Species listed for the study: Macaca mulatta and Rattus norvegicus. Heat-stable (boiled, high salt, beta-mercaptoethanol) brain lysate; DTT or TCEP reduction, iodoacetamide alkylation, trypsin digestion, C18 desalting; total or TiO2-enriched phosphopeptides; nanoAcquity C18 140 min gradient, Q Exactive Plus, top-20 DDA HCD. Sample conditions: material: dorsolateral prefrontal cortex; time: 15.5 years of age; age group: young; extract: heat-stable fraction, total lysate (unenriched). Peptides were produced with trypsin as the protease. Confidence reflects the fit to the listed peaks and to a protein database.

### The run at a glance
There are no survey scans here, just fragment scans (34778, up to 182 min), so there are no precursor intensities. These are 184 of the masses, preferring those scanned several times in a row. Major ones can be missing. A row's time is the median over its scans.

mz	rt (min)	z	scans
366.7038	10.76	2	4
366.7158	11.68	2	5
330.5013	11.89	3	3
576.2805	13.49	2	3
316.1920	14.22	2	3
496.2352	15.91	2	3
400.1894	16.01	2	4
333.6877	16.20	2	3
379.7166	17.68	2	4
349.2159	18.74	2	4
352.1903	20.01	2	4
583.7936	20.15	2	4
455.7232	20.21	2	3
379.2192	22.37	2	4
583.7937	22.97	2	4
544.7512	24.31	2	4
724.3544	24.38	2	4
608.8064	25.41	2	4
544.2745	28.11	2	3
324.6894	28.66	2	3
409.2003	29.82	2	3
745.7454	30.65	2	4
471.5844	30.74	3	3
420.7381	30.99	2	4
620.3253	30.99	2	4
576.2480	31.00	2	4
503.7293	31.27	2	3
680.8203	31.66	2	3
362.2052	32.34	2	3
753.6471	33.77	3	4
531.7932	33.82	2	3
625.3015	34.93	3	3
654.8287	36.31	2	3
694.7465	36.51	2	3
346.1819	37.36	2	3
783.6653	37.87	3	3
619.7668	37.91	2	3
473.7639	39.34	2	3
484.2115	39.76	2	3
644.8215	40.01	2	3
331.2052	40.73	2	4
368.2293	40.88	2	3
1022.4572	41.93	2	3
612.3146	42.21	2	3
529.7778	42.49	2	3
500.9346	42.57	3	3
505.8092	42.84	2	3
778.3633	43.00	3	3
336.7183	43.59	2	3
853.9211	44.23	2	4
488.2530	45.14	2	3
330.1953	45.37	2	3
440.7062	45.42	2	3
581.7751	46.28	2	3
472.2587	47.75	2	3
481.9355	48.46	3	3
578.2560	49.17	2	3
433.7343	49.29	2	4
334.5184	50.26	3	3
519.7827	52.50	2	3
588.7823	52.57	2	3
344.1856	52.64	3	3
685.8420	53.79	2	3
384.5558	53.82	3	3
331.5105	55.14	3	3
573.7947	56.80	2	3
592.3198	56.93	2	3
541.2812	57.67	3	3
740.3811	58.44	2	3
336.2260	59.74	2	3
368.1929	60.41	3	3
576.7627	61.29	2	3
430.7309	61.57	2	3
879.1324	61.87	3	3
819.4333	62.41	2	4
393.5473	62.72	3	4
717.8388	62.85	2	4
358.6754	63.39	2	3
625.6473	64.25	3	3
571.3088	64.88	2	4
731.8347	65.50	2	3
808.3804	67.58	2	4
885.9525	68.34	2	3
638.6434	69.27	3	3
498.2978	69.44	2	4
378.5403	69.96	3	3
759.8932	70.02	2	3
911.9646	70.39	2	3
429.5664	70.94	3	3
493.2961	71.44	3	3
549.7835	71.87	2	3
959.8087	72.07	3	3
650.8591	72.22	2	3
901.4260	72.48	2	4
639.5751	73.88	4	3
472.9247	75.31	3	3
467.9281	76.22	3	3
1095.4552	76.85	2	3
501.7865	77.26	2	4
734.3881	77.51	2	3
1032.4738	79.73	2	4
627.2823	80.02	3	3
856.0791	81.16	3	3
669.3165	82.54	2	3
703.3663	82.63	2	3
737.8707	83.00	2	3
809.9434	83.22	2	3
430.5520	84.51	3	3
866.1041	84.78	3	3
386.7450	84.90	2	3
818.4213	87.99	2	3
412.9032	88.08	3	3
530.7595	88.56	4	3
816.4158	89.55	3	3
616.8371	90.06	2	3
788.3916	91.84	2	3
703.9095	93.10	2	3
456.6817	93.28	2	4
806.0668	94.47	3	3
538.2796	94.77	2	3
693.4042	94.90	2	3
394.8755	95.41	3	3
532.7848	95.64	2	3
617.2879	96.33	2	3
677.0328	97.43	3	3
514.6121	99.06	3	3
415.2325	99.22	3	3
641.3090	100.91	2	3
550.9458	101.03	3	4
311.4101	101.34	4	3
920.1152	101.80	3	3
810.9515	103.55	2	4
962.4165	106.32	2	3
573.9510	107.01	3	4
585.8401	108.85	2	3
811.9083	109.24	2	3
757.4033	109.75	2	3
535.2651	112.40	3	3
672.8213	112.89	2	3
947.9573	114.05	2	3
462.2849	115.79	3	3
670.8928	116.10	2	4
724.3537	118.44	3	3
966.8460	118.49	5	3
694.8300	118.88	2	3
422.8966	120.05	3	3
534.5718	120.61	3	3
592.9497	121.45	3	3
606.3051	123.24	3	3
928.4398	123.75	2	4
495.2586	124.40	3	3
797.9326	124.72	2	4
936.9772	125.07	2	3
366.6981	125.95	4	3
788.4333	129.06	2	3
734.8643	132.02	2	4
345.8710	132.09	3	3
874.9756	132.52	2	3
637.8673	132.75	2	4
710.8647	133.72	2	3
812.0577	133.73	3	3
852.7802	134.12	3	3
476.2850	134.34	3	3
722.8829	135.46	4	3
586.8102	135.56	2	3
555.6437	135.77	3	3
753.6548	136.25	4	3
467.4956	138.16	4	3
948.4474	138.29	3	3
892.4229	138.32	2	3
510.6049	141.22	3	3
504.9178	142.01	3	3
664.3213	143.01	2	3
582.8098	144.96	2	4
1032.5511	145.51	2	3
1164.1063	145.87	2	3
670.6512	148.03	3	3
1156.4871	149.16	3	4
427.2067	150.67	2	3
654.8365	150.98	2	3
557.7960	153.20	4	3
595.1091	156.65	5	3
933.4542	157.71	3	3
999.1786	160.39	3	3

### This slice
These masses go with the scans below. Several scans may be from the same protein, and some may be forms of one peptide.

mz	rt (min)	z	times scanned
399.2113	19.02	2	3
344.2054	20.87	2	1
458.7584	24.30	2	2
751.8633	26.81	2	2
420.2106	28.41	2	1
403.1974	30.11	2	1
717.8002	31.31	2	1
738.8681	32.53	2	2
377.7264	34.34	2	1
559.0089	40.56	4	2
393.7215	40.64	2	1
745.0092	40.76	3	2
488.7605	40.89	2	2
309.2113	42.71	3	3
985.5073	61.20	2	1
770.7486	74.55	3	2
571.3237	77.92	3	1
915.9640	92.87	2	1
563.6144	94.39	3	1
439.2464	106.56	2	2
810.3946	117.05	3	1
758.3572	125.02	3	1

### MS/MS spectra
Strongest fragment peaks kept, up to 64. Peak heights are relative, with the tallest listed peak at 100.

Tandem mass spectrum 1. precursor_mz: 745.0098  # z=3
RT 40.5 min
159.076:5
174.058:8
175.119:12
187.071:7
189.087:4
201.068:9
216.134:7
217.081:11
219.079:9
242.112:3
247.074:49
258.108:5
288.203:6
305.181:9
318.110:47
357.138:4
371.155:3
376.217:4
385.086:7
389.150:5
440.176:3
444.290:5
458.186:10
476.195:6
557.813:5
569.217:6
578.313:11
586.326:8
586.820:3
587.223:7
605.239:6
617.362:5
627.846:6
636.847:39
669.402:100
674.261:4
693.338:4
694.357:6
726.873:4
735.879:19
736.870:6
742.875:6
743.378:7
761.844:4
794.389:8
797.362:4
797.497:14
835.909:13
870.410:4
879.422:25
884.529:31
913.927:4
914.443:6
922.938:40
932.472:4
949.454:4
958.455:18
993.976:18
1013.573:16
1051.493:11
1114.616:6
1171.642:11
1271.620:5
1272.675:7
Peaks accounted for: y3 +SAK (305.181), y4 +A (376.217), y6 +TT (578.313), y7 +D (693.338), y8 +T (794.389), y13 (1271.620), y15++ +GR (742.875), y17++ +GE (835.909), y18++ +S (879.422), y19++ +S (922.938), y20++ +A (958.455), y21++ +A (993.976), y22++ +D (1051.493), b2 +MD (247.074), b3 +A (318.110), b4 +A (389.150), y18-H2O++ (870.410), y19-H2O++ (913.927), y20-H2O++ (949.454), b16-H2O++ (761.844), a2 (219.079), int(AS) (159.076), int(DA) (187.071), int(DAA) (258.108), y15++ isotope (743.378)
Best candidate: MDAASSGEGRPVSGHTDTTASAK, probability 99%
Likely co-fragmented peptide: TDTGTESKPQGVIR/2 at m/z 744.89, with y1 (175.119), b2 (217.081), y2 (288.203), y4 (444.290), b5 (476.195), b6 (605.239), y6 (669.402), y7 (797.497), y8 (884.529), y9 (1013.573), y10 (1114.616), y11 (1171.642)

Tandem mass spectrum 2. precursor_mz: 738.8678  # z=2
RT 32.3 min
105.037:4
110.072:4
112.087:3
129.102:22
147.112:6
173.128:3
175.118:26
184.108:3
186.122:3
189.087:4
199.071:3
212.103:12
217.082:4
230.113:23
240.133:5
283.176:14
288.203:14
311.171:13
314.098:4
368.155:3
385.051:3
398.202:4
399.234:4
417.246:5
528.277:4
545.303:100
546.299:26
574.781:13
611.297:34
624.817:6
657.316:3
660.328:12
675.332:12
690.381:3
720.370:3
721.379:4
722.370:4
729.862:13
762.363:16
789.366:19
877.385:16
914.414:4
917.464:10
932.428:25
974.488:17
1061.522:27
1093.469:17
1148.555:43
Peaks accounted for: y1 +R (175.118), y5 (545.303), y6 +D (660.328), y7 +E (789.366), y8 +K (917.464), y9 +G (974.488), y10 +S (1061.522), y11 +S (1148.555), y11++ (574.781), b3 +AGT (230.113), b10 (932.428), y5-NH3 (528.277), b3-H2O (212.103), b4-H2O (311.171), b5-H2O (398.202), b10-H2O (914.414), parent-H2O++ (729.862), int(GK) (186.122), immonium R-NH3 (112.087)
Best candidate: AGTVSSGKEDPVSSR, probability 99%

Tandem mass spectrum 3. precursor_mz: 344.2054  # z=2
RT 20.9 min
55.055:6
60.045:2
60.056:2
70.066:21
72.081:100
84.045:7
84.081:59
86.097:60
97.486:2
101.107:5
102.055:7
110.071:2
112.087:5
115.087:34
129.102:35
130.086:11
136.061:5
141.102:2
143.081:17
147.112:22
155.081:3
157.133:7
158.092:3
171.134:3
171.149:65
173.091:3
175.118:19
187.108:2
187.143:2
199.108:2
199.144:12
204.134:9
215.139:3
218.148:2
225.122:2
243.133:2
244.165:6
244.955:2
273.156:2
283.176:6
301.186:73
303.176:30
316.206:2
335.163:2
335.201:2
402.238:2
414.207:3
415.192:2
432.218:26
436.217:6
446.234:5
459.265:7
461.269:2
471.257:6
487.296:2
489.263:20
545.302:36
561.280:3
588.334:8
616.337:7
Peaks accounted for: y1 +K (147.112), y2 +G (204.134), y3 +P (301.186), y4 +T (402.238), y5 +S (489.263), y6 +V (588.334), b2 +VV (199.144), y1-H2O (129.102), y1-NH3 (130.086), y2-NH3 (187.108), y3-H2O (283.176), y5-H2O (471.257), a2 (171.149), parent-H2O++ (335.201), int(PG) (155.081), int(TP) (199.108), immonium S (60.045), immonium P (70.066), immonium V (72.081), immonium K-NH3 (84.081), immonium K (101.107)
Best candidate: VVSTPGK, probability 99%

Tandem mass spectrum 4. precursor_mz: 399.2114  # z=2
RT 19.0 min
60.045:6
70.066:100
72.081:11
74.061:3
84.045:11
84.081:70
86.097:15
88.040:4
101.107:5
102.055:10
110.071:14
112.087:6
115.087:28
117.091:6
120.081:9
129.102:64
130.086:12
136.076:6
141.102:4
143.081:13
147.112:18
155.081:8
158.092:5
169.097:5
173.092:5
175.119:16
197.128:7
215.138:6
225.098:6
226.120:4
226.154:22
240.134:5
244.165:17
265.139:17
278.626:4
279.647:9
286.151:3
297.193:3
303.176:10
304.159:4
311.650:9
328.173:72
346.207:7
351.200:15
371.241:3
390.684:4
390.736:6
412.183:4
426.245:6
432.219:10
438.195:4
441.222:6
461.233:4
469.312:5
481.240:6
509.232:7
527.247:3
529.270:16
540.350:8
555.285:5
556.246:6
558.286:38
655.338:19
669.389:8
Peaks accounted for: y1 +K (147.112), y4 +GAA (346.207), y5 +D (461.233), y6 +P (558.286), y6++ (279.647), y7 +P (655.338), y7++ (328.173), b2 +AA (143.081), b3 +P (240.134), b6 +PDG (509.232), y1-H2O (129.102), y1-NH3 (130.086), a2 (115.087), a6 (481.240), int(PDGAA) (412.183), int(PPDGA) (438.195), immonium P (70.066), immonium K-NH3 (84.081), immonium D (88.040), immonium K (101.107)
Best candidate: AAPPDGAAK, probability 99%

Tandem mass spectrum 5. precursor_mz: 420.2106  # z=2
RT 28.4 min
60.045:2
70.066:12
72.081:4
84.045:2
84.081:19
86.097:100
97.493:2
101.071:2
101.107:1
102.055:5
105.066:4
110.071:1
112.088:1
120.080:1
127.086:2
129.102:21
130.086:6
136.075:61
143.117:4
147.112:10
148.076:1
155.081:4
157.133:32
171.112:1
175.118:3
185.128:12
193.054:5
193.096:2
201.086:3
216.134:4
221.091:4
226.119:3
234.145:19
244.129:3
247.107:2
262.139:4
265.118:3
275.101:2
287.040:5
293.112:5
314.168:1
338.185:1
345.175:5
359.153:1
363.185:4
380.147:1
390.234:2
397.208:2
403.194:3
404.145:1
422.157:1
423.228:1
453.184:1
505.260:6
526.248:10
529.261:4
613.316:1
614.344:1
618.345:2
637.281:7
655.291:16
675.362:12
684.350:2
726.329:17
Peaks accounted for: y1 +K (147.112), y2 +S (234.145), y3 +E (363.185), y4 +Y (526.248), y5 +Q(+0.98) (655.291), y6 +A (726.329), b2 +LA (185.128), b3 +Q(+0.98) (314.168), y1-H2O (129.102), y1-NH3 (130.086), y2-H2O (216.134), y3-H2O (345.175), y5-H2O (637.281), a2 (157.133), int(AQ(+0.98)) (201.086), int(Q(+0.98)Y-CO) (265.118), int(Q(+0.98)Y) (293.112), int(YES) (380.147), int(Q(+0.98)YE-H2O) (404.145), int(Q(+0.98)YE) (422.157), immonium S (60.045), immonium E-H2O (84.045), immonium K-NH3 (84.081), immonium L/I (86.097), immonium K (101.107), immonium E (102.055), immonium Y (136.075)
Best candidate: LAQ(+0.98)YESK, probability 99%

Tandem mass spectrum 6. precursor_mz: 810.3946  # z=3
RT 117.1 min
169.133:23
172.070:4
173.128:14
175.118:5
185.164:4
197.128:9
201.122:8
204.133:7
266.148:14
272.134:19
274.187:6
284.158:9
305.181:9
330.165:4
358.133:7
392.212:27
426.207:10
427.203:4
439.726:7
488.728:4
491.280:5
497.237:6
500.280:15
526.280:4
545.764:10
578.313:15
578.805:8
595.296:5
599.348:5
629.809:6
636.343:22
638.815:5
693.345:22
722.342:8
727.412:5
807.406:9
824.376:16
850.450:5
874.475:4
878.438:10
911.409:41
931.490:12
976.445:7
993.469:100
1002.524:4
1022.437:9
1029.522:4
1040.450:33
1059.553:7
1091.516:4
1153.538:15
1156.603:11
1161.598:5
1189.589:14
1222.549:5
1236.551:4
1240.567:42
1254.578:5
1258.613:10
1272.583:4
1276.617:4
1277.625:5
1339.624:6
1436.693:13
Peaks accounted for: y2 +GK (204.133), y3 +T (305.181), y4 +S (392.212), y5 +V (491.280), y6 +S (578.313), y7 +D (693.345), y8 +M (824.376), y9 +S (911.409), y10 +E (1040.450), y11 +L (1153.538), y12 +S (1240.567), y13 +V (1339.624), y14 +P (1436.693), b2 +RD (272.134), b4 +PG (426.207), b6 +PL (636.343), b8 +GN (807.406), b9 +A (878.438), b9++ (439.726), b10 +D (993.469), b10++ (497.237), b11++ +P (545.764), b12 +V (1189.589), b12++ (595.296), b13 +S (1276.617), b13++ (638.815), y10-H2O (1022.437), y12-H2O (1222.549), b10-NH3 (976.445), b10-NH3++ (488.728), b13-H2O (1258.613), b13-H2O++ (629.809), a9 (850.450), a12 (1161.598), int(PV-CO) (169.133), int(GN) (172.070), int(SL-CO) (173.128), int(PV) (197.128), int(SL) (201.122), int(PVS-H2O) (266.148), int(PVS) (284.158), int(SLE) (330.165), int(GNAD) (358.133), b13 isotope (1277.625)
Best candidate: RDPGPLGNADPVSLESMDSVSTGK, probability 99%

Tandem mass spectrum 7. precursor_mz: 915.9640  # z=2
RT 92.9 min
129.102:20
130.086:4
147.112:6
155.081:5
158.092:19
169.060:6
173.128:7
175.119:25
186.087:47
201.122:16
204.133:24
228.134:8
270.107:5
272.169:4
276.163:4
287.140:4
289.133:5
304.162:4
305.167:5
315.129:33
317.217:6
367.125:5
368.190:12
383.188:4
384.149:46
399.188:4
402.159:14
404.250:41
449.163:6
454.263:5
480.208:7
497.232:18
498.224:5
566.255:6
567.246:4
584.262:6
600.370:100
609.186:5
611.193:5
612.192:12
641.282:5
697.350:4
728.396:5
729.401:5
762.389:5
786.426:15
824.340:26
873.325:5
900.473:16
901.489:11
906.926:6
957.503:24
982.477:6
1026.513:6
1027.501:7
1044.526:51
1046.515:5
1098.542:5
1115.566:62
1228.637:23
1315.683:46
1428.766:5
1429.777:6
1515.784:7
Peaks accounted for: y1 +K (147.112), y2 +G (204.133), y3 +L (317.217), y4 +S (404.250), y6 +PV (600.370), y8 +GE (786.426), y9 +N (900.473), y10 +G (957.503), y11 +S (1044.526), y12 +A (1115.566), y13 +L (1228.637), y14 +S (1315.683), y15 +I (1428.766), y16 +S (1515.784), b2 +NA (186.087), b3 +E (315.129), b4 +S (402.159), y1-H2O (129.102), y1-NH3 (130.086), y11-H2O (1026.513), y11-NH3 (1027.501), y12-NH3 (1098.542), b2-NH3 (169.060), b4-H2O (384.149), b5-H2O (497.232), b5-NH3 (498.224), b6-H2O (584.262), b7-H2O (697.350), a2 (158.092), int(SI-CO) (173.128), int(SI) (201.122), int(PVSLG) (454.263), y15 isotope (1429.777)
Best candidate: NAESISLASGNGEPVSLGK as its M+1 isotope, probability 99%

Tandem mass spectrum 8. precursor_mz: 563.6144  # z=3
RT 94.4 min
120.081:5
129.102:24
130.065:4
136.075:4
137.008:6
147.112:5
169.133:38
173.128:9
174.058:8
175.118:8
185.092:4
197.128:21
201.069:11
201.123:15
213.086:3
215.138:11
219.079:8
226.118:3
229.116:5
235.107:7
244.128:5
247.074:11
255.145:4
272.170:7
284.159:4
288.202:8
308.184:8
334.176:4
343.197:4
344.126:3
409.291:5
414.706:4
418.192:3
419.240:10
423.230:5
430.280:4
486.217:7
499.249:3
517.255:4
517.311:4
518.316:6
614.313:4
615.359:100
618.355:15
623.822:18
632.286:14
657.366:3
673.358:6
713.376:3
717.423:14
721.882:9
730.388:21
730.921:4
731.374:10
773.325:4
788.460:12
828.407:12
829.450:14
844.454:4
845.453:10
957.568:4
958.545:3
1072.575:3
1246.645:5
Peaks accounted for: y1 +R (175.118), y2 +P (272.170), y3 +F (419.240), y5 +PV (615.359), y5++ (308.184), y6 +D (730.388), y7 +V (829.450), y9 +DK (1072.575), y11 +SS (1246.645), y11++ (623.822), y12++ +V (673.358), y13++ +P (721.882), b2 +MD (247.074), b3 +P (344.126), y2-NH3 (255.145), y13-NH3++ (713.376), a2 (219.079), int(PV-CO) (169.133), int(DP-CO) (185.092), int(PV) (197.128), int(DP) (213.086), int(DK) (244.128), int(PVS) (284.159), int(DKV) (343.197), int(SSDK) (418.192), int(PVSSD) (486.217), int(PVSSDK) (614.313), immonium F (120.081)
Best candidate: MDPVSSDKVDPVFPR, probability 99%

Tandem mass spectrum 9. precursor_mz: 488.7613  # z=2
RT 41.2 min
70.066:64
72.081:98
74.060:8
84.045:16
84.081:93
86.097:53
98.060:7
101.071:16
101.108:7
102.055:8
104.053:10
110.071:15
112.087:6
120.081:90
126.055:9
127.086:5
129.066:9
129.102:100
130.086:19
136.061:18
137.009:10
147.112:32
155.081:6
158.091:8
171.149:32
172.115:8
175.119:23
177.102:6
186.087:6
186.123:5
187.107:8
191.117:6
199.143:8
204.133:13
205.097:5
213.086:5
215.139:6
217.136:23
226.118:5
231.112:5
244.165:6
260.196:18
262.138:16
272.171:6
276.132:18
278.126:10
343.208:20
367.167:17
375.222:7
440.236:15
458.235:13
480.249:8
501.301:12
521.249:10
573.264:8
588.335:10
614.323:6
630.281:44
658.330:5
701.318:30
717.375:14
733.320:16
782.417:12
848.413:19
Peaks accounted for: y1 +K (147.112), y2 +G (204.133), y5 +PSL (501.301), y6 +S (588.335), y7 +E (717.375), y8 +M (848.413), b5 (573.264), y1-H2O (129.102), y1-NH3 (130.086), y2-H2O (186.123), y2-NH3 (187.107), a1 (101.108), parent-NH3++ (480.249), immonium P (70.066), immonium E-H2O (84.045), immonium K-NH3 (84.081), immonium L/I (86.097), immonium E (102.055), immonium M (104.053)
Best candidate: KMESPSLGK, probability 99%

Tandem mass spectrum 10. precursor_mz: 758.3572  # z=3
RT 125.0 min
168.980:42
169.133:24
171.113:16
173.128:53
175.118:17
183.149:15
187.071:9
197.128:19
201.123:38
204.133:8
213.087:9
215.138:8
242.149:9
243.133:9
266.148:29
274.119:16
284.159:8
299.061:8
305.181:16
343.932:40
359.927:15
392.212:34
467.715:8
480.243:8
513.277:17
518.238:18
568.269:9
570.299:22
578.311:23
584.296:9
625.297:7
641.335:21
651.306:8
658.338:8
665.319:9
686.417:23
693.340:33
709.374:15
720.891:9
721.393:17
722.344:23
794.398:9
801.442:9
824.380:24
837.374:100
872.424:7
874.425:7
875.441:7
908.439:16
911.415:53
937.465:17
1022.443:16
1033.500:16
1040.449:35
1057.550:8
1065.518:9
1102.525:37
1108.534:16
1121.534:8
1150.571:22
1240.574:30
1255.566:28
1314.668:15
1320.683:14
Against scan 6, this peptide measures about 156.11 Da lighter. Shared peaks include that scan's y3, y4, y6, y7, y8, y9, y10 and y12. Shifted by that mass: that scan's b6 to 480.243 (b5 here), b8 to 651.306 (b7 here), b10 to 837.374 (b9 here), b12 to 1033.500 (b11 here).
Peaks accounted for: y2 +GK (204.133), y3 +T (305.181), y4 +S (392.212), y6 +SV (578.311), y7 +D (693.340), y8 +M (824.380), y9 +S (911.415), y10 +E (1040.449), y12 +SL (1240.574), b2 +DP (213.087), b5 +GPL (480.243), b7 +GN (651.306), b8 +A (722.344), b9 +D (837.374), b11 +PV (1033.500), y10-H2O (1022.443), y11-H2O++ (568.269), b12-H2O (1102.525), int(PVS-H2O) (266.148), int(PVS) (284.159)
Best candidate: DPGPLGNADPVSLESMDSVSTGK, probability 99%

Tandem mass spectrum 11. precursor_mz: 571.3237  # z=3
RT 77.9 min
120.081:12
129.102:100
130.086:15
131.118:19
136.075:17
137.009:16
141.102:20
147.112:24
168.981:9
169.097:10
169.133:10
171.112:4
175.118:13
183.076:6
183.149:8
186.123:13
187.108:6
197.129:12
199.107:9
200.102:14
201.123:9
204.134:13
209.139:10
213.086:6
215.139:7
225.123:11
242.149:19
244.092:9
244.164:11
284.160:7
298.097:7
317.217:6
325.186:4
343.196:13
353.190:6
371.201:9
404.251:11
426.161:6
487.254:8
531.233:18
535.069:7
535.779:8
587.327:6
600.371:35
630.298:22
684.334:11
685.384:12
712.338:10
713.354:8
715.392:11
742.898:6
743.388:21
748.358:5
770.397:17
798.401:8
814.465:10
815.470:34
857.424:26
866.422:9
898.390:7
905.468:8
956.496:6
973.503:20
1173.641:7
Peaks accounted for: y1 +K (147.112), y2 +G (204.134), y3 +L (317.217), y4 +S (404.251), y6 +PV (600.371), y7 +D (715.392), y8 +V (814.465), y12 (1173.641), y12++ (587.327), y14++ +PV (685.384), y15++ +D (742.898), b3 +KVD (343.196), b8 (770.397), y1-H2O (129.102), y1-NH3 (130.086), y2-H2O (186.123), y2-NH3 (187.108), b3-H2O (325.186), int(PVS) (284.160)
Best candidate: KVDPVSSGKVDPVSLGK, probability 99%

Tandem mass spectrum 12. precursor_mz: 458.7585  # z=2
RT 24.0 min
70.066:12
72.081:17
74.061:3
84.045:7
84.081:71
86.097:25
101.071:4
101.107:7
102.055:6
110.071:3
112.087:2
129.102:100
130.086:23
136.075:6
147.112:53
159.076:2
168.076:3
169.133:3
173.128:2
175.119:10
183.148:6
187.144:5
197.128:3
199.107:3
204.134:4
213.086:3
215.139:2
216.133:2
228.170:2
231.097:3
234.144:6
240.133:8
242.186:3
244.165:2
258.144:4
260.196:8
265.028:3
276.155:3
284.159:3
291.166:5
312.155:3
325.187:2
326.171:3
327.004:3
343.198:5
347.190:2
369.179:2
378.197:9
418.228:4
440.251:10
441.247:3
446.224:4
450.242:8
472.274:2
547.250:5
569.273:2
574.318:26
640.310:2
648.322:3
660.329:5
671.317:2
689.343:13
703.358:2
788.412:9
Relative to scan 11, this peptide measures about 795.45 Da lighter. Recurring here: scan 11's b3, y1 and y2. Shifted by that mass: that scan's y12 to 378.197 (y4 here).
Peaks accounted for: y1 +K (147.112), y2 +G (204.134), y3 +S (291.166), y4 +S (378.197), y6 +PV (574.318), y7 +D (689.343), y8 +V (788.412), b2 +KV (228.170), b3 +D (343.198), b4 +P (440.251), y1-H2O (129.102), y1-NH3 (130.086), b3-H2O (325.187), b3-NH3 (326.171), a1 (101.107), parent-NH3++ (450.242), int(PVS) (284.159), int(VDP) (312.155), immonium P (70.066), immonium V (72.081), immonium K-NH3 (84.081)
Best candidate: KVDPVSSGK, probability 99%

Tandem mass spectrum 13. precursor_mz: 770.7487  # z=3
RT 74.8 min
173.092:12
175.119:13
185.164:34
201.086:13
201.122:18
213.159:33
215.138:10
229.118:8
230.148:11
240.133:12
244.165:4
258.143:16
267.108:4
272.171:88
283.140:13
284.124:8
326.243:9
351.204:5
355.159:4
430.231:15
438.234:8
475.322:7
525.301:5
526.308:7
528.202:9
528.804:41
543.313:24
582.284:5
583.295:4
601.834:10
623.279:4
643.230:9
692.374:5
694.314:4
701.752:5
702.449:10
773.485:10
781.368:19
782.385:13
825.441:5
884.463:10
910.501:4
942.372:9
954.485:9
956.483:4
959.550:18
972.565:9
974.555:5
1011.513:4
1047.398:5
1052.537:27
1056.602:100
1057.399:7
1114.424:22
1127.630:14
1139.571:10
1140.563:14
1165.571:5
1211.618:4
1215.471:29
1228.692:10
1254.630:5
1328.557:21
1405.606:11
Peaks accounted for: y4 (475.322), y7 +GAV (702.449), y8 +A (773.485), y10 +GE (959.550), y11 +P (1056.602), y11++ (528.804), y12 +A (1127.630), y13 +T (1228.692), y19++ (884.463), b2 +AE (201.086), b4 +TK (430.231), b5 +L (543.313), b8 +PGQ (825.441), b9 +E (954.485), b10 +G (1011.513), b13 +ATA (1254.630), b3-H2O (284.124), b5-H2O (525.301), b12-H2O (1165.571), b12-H2O++ (583.295), a2 (173.092), int(AVS-H2O) (240.133), int(AVS) (258.143), int(PGQ) (283.140), int(APGE) (355.159)
Best candidate: AETKLPGQEGATAPGEAGAVSLKK, probability 99%
Likely co-fragmented peptide: IVITGDADIDHDQE/2 at m/z 770.86, with b2 (213.159), b3 (326.243), y4 (528.202), y5 (643.230), y8 (942.372), y9 (1057.399), y10 (1114.424), y11 (1215.471), y12 (1328.557)

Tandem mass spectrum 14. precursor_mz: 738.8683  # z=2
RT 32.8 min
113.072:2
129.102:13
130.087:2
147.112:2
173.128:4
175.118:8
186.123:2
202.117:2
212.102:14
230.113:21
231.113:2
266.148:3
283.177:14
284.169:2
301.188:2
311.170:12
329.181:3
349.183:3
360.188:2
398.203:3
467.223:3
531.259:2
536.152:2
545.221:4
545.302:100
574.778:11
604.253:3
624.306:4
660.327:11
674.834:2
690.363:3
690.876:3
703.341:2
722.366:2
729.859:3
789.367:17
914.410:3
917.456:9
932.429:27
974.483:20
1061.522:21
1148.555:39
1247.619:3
The same precursor as scan 2. Shared peaks include scan 2's y5, y6, y7, y8, y9, y10, y11 and y11++.
Peaks accounted for: y1 +R (175.118), y3 +SS (349.183), y5 +PV (545.302), y6 +D (660.327), y7 +E (789.367), y8 +K (917.456), y9 +G (974.483), y10 +S (1061.522), y10++ (531.259), y11 +S (1148.555), y11++ (574.778), y12 +V (1247.619), y12++ (624.306), y13++ +T (674.834), y14++ +G (703.341), b3 +AGT (230.113), b4 +V (329.181), b10 (932.429), b3-H2O (212.102), b4-H2O (311.170), b5-H2O (398.203), b10-H2O (914.410), a3 (202.117), a4 (301.188), parent-H2O++ (729.859), int(GK) (186.123), int(SSGK) (360.188)
Best candidate: AGTVSSGKEDPVSSR, probability 99%

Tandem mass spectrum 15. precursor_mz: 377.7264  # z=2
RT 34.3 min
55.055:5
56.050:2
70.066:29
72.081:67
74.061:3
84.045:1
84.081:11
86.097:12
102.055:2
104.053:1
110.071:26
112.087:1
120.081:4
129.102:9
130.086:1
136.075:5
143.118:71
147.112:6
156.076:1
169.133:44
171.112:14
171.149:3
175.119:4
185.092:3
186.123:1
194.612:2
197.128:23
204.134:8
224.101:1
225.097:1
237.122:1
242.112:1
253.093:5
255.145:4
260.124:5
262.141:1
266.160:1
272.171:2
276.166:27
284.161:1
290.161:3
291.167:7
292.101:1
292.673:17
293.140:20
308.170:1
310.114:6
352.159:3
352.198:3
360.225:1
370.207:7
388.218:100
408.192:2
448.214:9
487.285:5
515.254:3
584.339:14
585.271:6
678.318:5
Peaks accounted for: y1 +K (147.112), y2 +G (204.134), y3 +S (291.167), y4 +P (388.218), y4++ (194.612), y5 +V (487.285), y6 +P (584.339), y6++ (292.673), b2 +AV (171.112), y1-H2O (129.102), y1-NH3 (130.086), y2-H2O (186.123), y4-H2O (370.207), y6-NH3++ (284.161), a2 (143.118), int(VP-CO) (169.133), int(PS) (185.092), int(VP) (197.128), int(PSG-H2O) (224.101), int(PSG) (242.112), immonium P (70.066), immonium V (72.081), immonium K-NH3 (84.081)
Best candidate: AVPVPSGK, probability 99%

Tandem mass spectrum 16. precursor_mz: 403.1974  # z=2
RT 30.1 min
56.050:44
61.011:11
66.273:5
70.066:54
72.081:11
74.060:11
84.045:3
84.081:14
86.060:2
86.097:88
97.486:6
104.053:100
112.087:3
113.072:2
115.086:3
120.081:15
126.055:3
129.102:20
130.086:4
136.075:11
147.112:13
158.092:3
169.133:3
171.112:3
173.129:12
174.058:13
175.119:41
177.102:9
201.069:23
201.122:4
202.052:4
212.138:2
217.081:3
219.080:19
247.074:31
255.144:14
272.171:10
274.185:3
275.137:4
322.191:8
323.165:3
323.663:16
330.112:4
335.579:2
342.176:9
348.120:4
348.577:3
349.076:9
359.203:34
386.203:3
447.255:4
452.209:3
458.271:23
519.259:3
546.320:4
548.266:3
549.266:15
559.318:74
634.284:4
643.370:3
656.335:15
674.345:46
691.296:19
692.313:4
Peaks accounted for: y1 +R (175.119), y2 +P (272.171), y3 +S (359.203), y4 +V (458.271), y5 +T (559.318), y6 +D (674.345), b2 +MD (247.074), b3 +T (348.120), y1-NH3 (158.092), y2-NH3 (255.144), y3-NH3 (342.176), y6-H2O (656.335), b3-H2O (330.112), a2 (219.080), int(TV-CO) (173.129), int(TV) (201.122), int(DT) (217.081), immonium P (70.066), immonium V (72.081), immonium T (74.060), immonium M (104.053), immonium R-NH3 (112.087)
Best candidate: MDTVSPR, probability 99%

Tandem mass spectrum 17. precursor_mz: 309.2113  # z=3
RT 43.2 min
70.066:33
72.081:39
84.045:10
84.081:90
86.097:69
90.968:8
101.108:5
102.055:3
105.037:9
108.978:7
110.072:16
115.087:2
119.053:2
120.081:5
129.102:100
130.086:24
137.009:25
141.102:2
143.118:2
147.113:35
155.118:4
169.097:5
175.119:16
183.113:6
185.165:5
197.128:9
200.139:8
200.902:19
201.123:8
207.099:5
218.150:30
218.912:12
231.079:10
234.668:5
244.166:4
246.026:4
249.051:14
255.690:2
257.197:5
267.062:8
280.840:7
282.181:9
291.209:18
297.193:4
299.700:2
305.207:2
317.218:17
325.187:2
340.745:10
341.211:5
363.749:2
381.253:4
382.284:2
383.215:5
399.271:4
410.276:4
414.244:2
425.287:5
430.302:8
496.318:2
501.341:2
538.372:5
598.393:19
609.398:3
Peaks accounted for: y1 +K (147.113), y2 +A (218.150), y3 +V (317.218), y4 +L (430.302), y5 +A (501.341), y6 +P (598.393), y6++ (299.700), y7++ +K (363.749), b2 +AK (200.139), b4 +KP (425.287), b6++ +AL (305.207), y1-H2O (129.102), y1-NH3 (130.086), y2-NH3 (201.123), b2-NH3 (183.113), b8-H2O++ (381.253), int(PAL) (282.181), int(KPA) (297.193), int(KPAL) (410.276), immonium P (70.066), immonium V (72.081), immonium K-NH3 (84.081), immonium L/I (86.097), immonium K (101.108)
Best candidate: AKKPALVAK, probability 99%

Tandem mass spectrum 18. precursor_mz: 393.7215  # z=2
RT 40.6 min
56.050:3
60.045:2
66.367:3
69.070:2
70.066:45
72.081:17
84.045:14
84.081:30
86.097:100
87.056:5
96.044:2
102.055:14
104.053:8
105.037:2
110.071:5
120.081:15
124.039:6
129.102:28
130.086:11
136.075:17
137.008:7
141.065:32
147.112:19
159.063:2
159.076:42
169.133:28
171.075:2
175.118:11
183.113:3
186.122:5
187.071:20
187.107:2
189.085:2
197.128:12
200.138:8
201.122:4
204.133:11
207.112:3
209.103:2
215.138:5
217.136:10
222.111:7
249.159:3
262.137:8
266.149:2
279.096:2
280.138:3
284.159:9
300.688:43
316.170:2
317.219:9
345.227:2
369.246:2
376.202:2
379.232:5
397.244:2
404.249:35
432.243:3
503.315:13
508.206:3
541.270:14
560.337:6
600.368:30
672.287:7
Peaks accounted for: y1 +K (147.112), y2 +G (204.133), y3 +L (317.219), y4 +S (404.249), y5 +V (503.315), y6 +P (600.368), y6++ (300.688), b2 +GE (187.071), y1-H2O (129.102), y1-NH3 (130.086), y2-H2O (186.122), y2-NH3 (187.107), a2 (159.076), int(PV-CO) (169.133), int(SL-H2O) (183.113), int(PV) (197.128), int(SL) (201.122), int(PVS-H2O) (266.149), int(PVS) (284.159), int(PVSL) (397.244), immonium S (60.045), immonium P (70.066), immonium V (72.081), immonium E-H2O (84.045), immonium K-NH3 (84.081), immonium L/I (86.097), immonium E (102.055)
Best candidate: GEPVSLGK, probability 99%

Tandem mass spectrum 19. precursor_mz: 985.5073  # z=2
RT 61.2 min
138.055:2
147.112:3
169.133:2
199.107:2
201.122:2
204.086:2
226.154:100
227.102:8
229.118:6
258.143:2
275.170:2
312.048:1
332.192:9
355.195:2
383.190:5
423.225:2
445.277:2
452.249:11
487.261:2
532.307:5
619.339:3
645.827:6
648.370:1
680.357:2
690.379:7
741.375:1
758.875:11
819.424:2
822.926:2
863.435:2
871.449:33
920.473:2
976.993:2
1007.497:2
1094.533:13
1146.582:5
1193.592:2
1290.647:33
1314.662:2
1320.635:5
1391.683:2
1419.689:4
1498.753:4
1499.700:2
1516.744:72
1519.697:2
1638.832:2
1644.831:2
Peaks accounted for: y1 +K (147.112), y2 +Q (275.170), y3 +G (332.192), y4 +L (445.277), y5 +S (532.307), y6 +S (619.339), y7 +A (690.379), y8 +E (819.424), y9 +T (920.473), y10 +S (1007.497), y11 +S (1094.533), y12 +V (1193.592), y13 +P (1290.647), y13++ (645.827), y14 +E (1419.689), y15 +P (1516.744), y15++ (758.875), y16 +K (1644.831), y16++ (822.926), y17++ +P (871.449), b2 +VE (229.118), b6 (680.357), b16 (1638.832), y2-NH3 (258.143), y15-NH3 (1499.700), a2 (201.122), parent-NH3++ (976.993), int(EP-CO) (199.107), int(PK) (226.154), int(EP) (227.102), int(EPK) (355.195), int(PEPV) (423.225), int(EPKP) (452.249), int(PKPEPV) (648.370)
Best candidate: VEPKPEPVSSTEASSLGQK, probability 99%

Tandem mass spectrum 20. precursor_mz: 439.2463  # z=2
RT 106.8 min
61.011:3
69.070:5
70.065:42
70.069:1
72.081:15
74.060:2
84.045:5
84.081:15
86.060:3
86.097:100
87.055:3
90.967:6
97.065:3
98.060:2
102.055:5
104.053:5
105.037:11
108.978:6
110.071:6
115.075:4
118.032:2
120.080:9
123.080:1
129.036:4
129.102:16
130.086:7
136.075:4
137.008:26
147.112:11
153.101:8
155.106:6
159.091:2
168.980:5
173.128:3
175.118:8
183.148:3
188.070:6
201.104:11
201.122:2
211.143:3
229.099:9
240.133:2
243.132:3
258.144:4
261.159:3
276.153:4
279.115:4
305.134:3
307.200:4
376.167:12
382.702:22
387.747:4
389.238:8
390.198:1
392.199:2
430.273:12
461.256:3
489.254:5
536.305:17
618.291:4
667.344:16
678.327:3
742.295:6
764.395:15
Peaks accounted for: y1 +K (147.112), y2 +E (276.153), y3 +L (389.238), y4 +F (536.305), y5 +M (667.344), y6 +P (764.395), y6++ (382.702), b2 +IP (211.143), b4 +MF (489.254), y1-H2O (129.102), y1-NH3 (130.086), y2-H2O (258.144), a2 (183.148), a4 (461.256), int(PM-CO) (201.104), int(PM) (229.099), int(LE) (243.132), int(FL) (261.159), int(MF) (279.115), int(PMF) (376.167), int(FLE) (390.198), int(MFL) (392.199), int(PMFLE) (618.291), immonium P (70.065), immonium E-H2O (84.045), immonium K-NH3 (84.081), immonium L/I (86.097), immonium E (102.055), immonium M (104.053), immonium F (120.080)
Best candidate: IPMFLEK, probability 99%

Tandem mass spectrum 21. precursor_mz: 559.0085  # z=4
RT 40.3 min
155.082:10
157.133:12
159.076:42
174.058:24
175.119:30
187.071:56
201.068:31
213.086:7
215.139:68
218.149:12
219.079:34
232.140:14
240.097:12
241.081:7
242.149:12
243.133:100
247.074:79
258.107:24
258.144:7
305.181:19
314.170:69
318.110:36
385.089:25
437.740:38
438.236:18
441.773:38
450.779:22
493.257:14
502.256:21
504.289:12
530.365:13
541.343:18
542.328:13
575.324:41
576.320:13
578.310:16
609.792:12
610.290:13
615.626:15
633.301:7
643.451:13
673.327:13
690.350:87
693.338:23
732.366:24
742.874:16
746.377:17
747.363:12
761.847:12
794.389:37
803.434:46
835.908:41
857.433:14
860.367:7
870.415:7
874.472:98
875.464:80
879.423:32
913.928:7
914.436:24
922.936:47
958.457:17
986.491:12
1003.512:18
Same neutral mass as scan 1, in a different charge state and at about the same time. Recurring here: scan 1's y6, y7, y8, y15++, y17++, y18++, y19++ and y20++.
Peaks accounted for: y2 +AK (218.149), y3 +S (305.181), y6 +TTA (578.310), y7 +D (693.338), y8 +T (794.389), y15++ (742.874), y17++ +GE (835.908), y18++ +S (879.423), y19++ +S (922.936), y19+++ (615.626), y20++ +A (958.457), b2 +MD (247.074), b3 +A (318.110), y18-H2O++ (870.415), y19-H2O++ (913.928), a2 (219.079), int(DAA) (258.107)
Best candidate: MDAASSGEGRPVSGHTDTTASAK, probability 99%

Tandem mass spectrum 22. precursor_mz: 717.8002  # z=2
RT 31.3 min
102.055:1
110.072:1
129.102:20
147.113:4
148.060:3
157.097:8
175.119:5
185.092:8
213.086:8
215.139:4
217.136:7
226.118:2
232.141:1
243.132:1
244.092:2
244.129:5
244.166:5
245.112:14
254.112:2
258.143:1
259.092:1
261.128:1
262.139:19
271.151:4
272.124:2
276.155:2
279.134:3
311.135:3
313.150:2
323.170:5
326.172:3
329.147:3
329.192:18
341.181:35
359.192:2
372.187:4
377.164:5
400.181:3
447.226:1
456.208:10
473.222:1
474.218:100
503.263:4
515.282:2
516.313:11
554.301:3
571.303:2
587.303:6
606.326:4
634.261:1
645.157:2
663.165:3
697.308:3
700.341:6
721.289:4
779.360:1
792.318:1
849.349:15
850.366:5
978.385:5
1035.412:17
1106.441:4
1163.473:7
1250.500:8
Peaks accounted for: y1 +R (175.119), y3 +GP (329.192), y6 +CSD (634.261), y7 +S (721.289), y8 +A (792.318), y9 +G (849.349), y10 +E (978.385), y11 +G (1035.412), y12 +A (1106.441), y13 +G (1163.473), y14 +S (1250.500), b2 +SP (185.092), b3 +S (272.124), b4 +G (329.147), b5 +A (400.181), b3-H2O (254.112), b4-H2O (311.135), a2 (157.097), a3 (244.129), a5 (372.187), int(GEG) (244.092), int(PSGA) (313.150), immonium E (102.055)
Best candidate: SPSGAGEGASCSDGPR, probability 99%

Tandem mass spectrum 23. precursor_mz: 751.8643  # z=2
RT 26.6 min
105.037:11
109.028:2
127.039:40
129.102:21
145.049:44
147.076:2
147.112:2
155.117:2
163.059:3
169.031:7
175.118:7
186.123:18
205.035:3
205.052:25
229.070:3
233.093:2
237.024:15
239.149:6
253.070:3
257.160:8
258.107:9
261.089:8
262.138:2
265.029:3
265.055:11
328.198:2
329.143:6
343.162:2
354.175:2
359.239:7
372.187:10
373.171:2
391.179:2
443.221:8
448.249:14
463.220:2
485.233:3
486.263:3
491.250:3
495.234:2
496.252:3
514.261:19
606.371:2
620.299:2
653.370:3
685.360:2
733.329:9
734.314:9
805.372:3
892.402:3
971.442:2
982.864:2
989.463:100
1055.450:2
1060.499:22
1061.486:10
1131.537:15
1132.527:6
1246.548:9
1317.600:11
Peaks accounted for: y1 +R (175.118), y4 +SVS (448.249), y6 +GD (620.299), y8 +GQ (805.372), y9 +S (892.402), y10 +P (989.463), y10++ (495.234), y11 +A (1060.499), y12 +A (1131.537), y14 +AD (1317.600), b2 +GK (186.123), b3 +A (257.160), b4 +D (372.187), b5 +A (443.221), b6 +A (514.261), b3-H2O (239.149), b4-H2O (354.175), b6-H2O (496.252), a6 (486.263), int(ADA) (258.107), int(ADAA) (329.143)
Best candidate: GKADAAPSGQGDSVSR, probability 99%

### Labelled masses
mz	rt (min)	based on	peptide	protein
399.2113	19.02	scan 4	AAPPDGAAK	GPRIN1
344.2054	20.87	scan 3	VVSTPGK	GPRIN1
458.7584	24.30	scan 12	KVDPVSSGK	GPRIN1
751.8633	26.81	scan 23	GKADAAPSGQGDSVSR	GPRIN1
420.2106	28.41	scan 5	LAQ(+0.98)YESK	EEF1B2
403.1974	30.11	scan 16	MDTVSPR	GPRIN1
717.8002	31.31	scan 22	SPSGAGEGASCSDGPR	GPRIN1
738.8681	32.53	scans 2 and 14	AGTVSSGKEDPVSSR	GPRIN1
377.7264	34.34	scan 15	AVPVPSGK	GPRIN1
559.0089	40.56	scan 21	MDAASSGEGRPVSGHTDTTASAK	GPRIN1
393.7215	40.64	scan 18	GEPVSLGK	GPRIN1
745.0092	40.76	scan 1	MDAASSGEGRPVSGHTDTTASAK	GPRIN1
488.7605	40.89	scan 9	KMESPSLGK	GPRIN1
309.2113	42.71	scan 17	AKKPALVAK	EEF1B2
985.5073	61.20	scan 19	VEPKPEPVSSTEASSLGQK	GPRIN1
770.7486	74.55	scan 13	AETKLPGQEGATAPGEAGAVSLKK	a variant or close relative of GPRIN1
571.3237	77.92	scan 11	KVDPVSSGKVDPVSLGK	GPRIN1
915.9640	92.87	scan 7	NAESISLASGNGEPVSLGK as its M+1 isotope	a variant or close relative of GPRIN1
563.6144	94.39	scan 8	MDPVSSDKVDPVFPR	GPRIN1
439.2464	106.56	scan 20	IPMFLEK	GPRIN1
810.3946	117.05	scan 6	RDPGPLGNADPVSLESMDSVSTGK	a variant or close relative of GPRIN1
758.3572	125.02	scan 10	DPGPLGNADPVSLESMDSVSTGK	a variant or close relative of GPRIN1

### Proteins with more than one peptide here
- Scans 1, 2, 3, 4, 6, 7, 8, 9, 10, 11, 12, 13, 14, 15, 16, 18, 19, 20, 21, 22 and 23: 19 peptides of G protein-regulated inducer of neurite outgrowth 1 (GPRIN1, H9FPJ5) or of its close relatives.
- Scans 5 and 17: 2 peptides of Elongation factor 1-beta (EEF1B2, I0FGN5). These scans cover residues 123-129 and 131-139 of its 225 residues.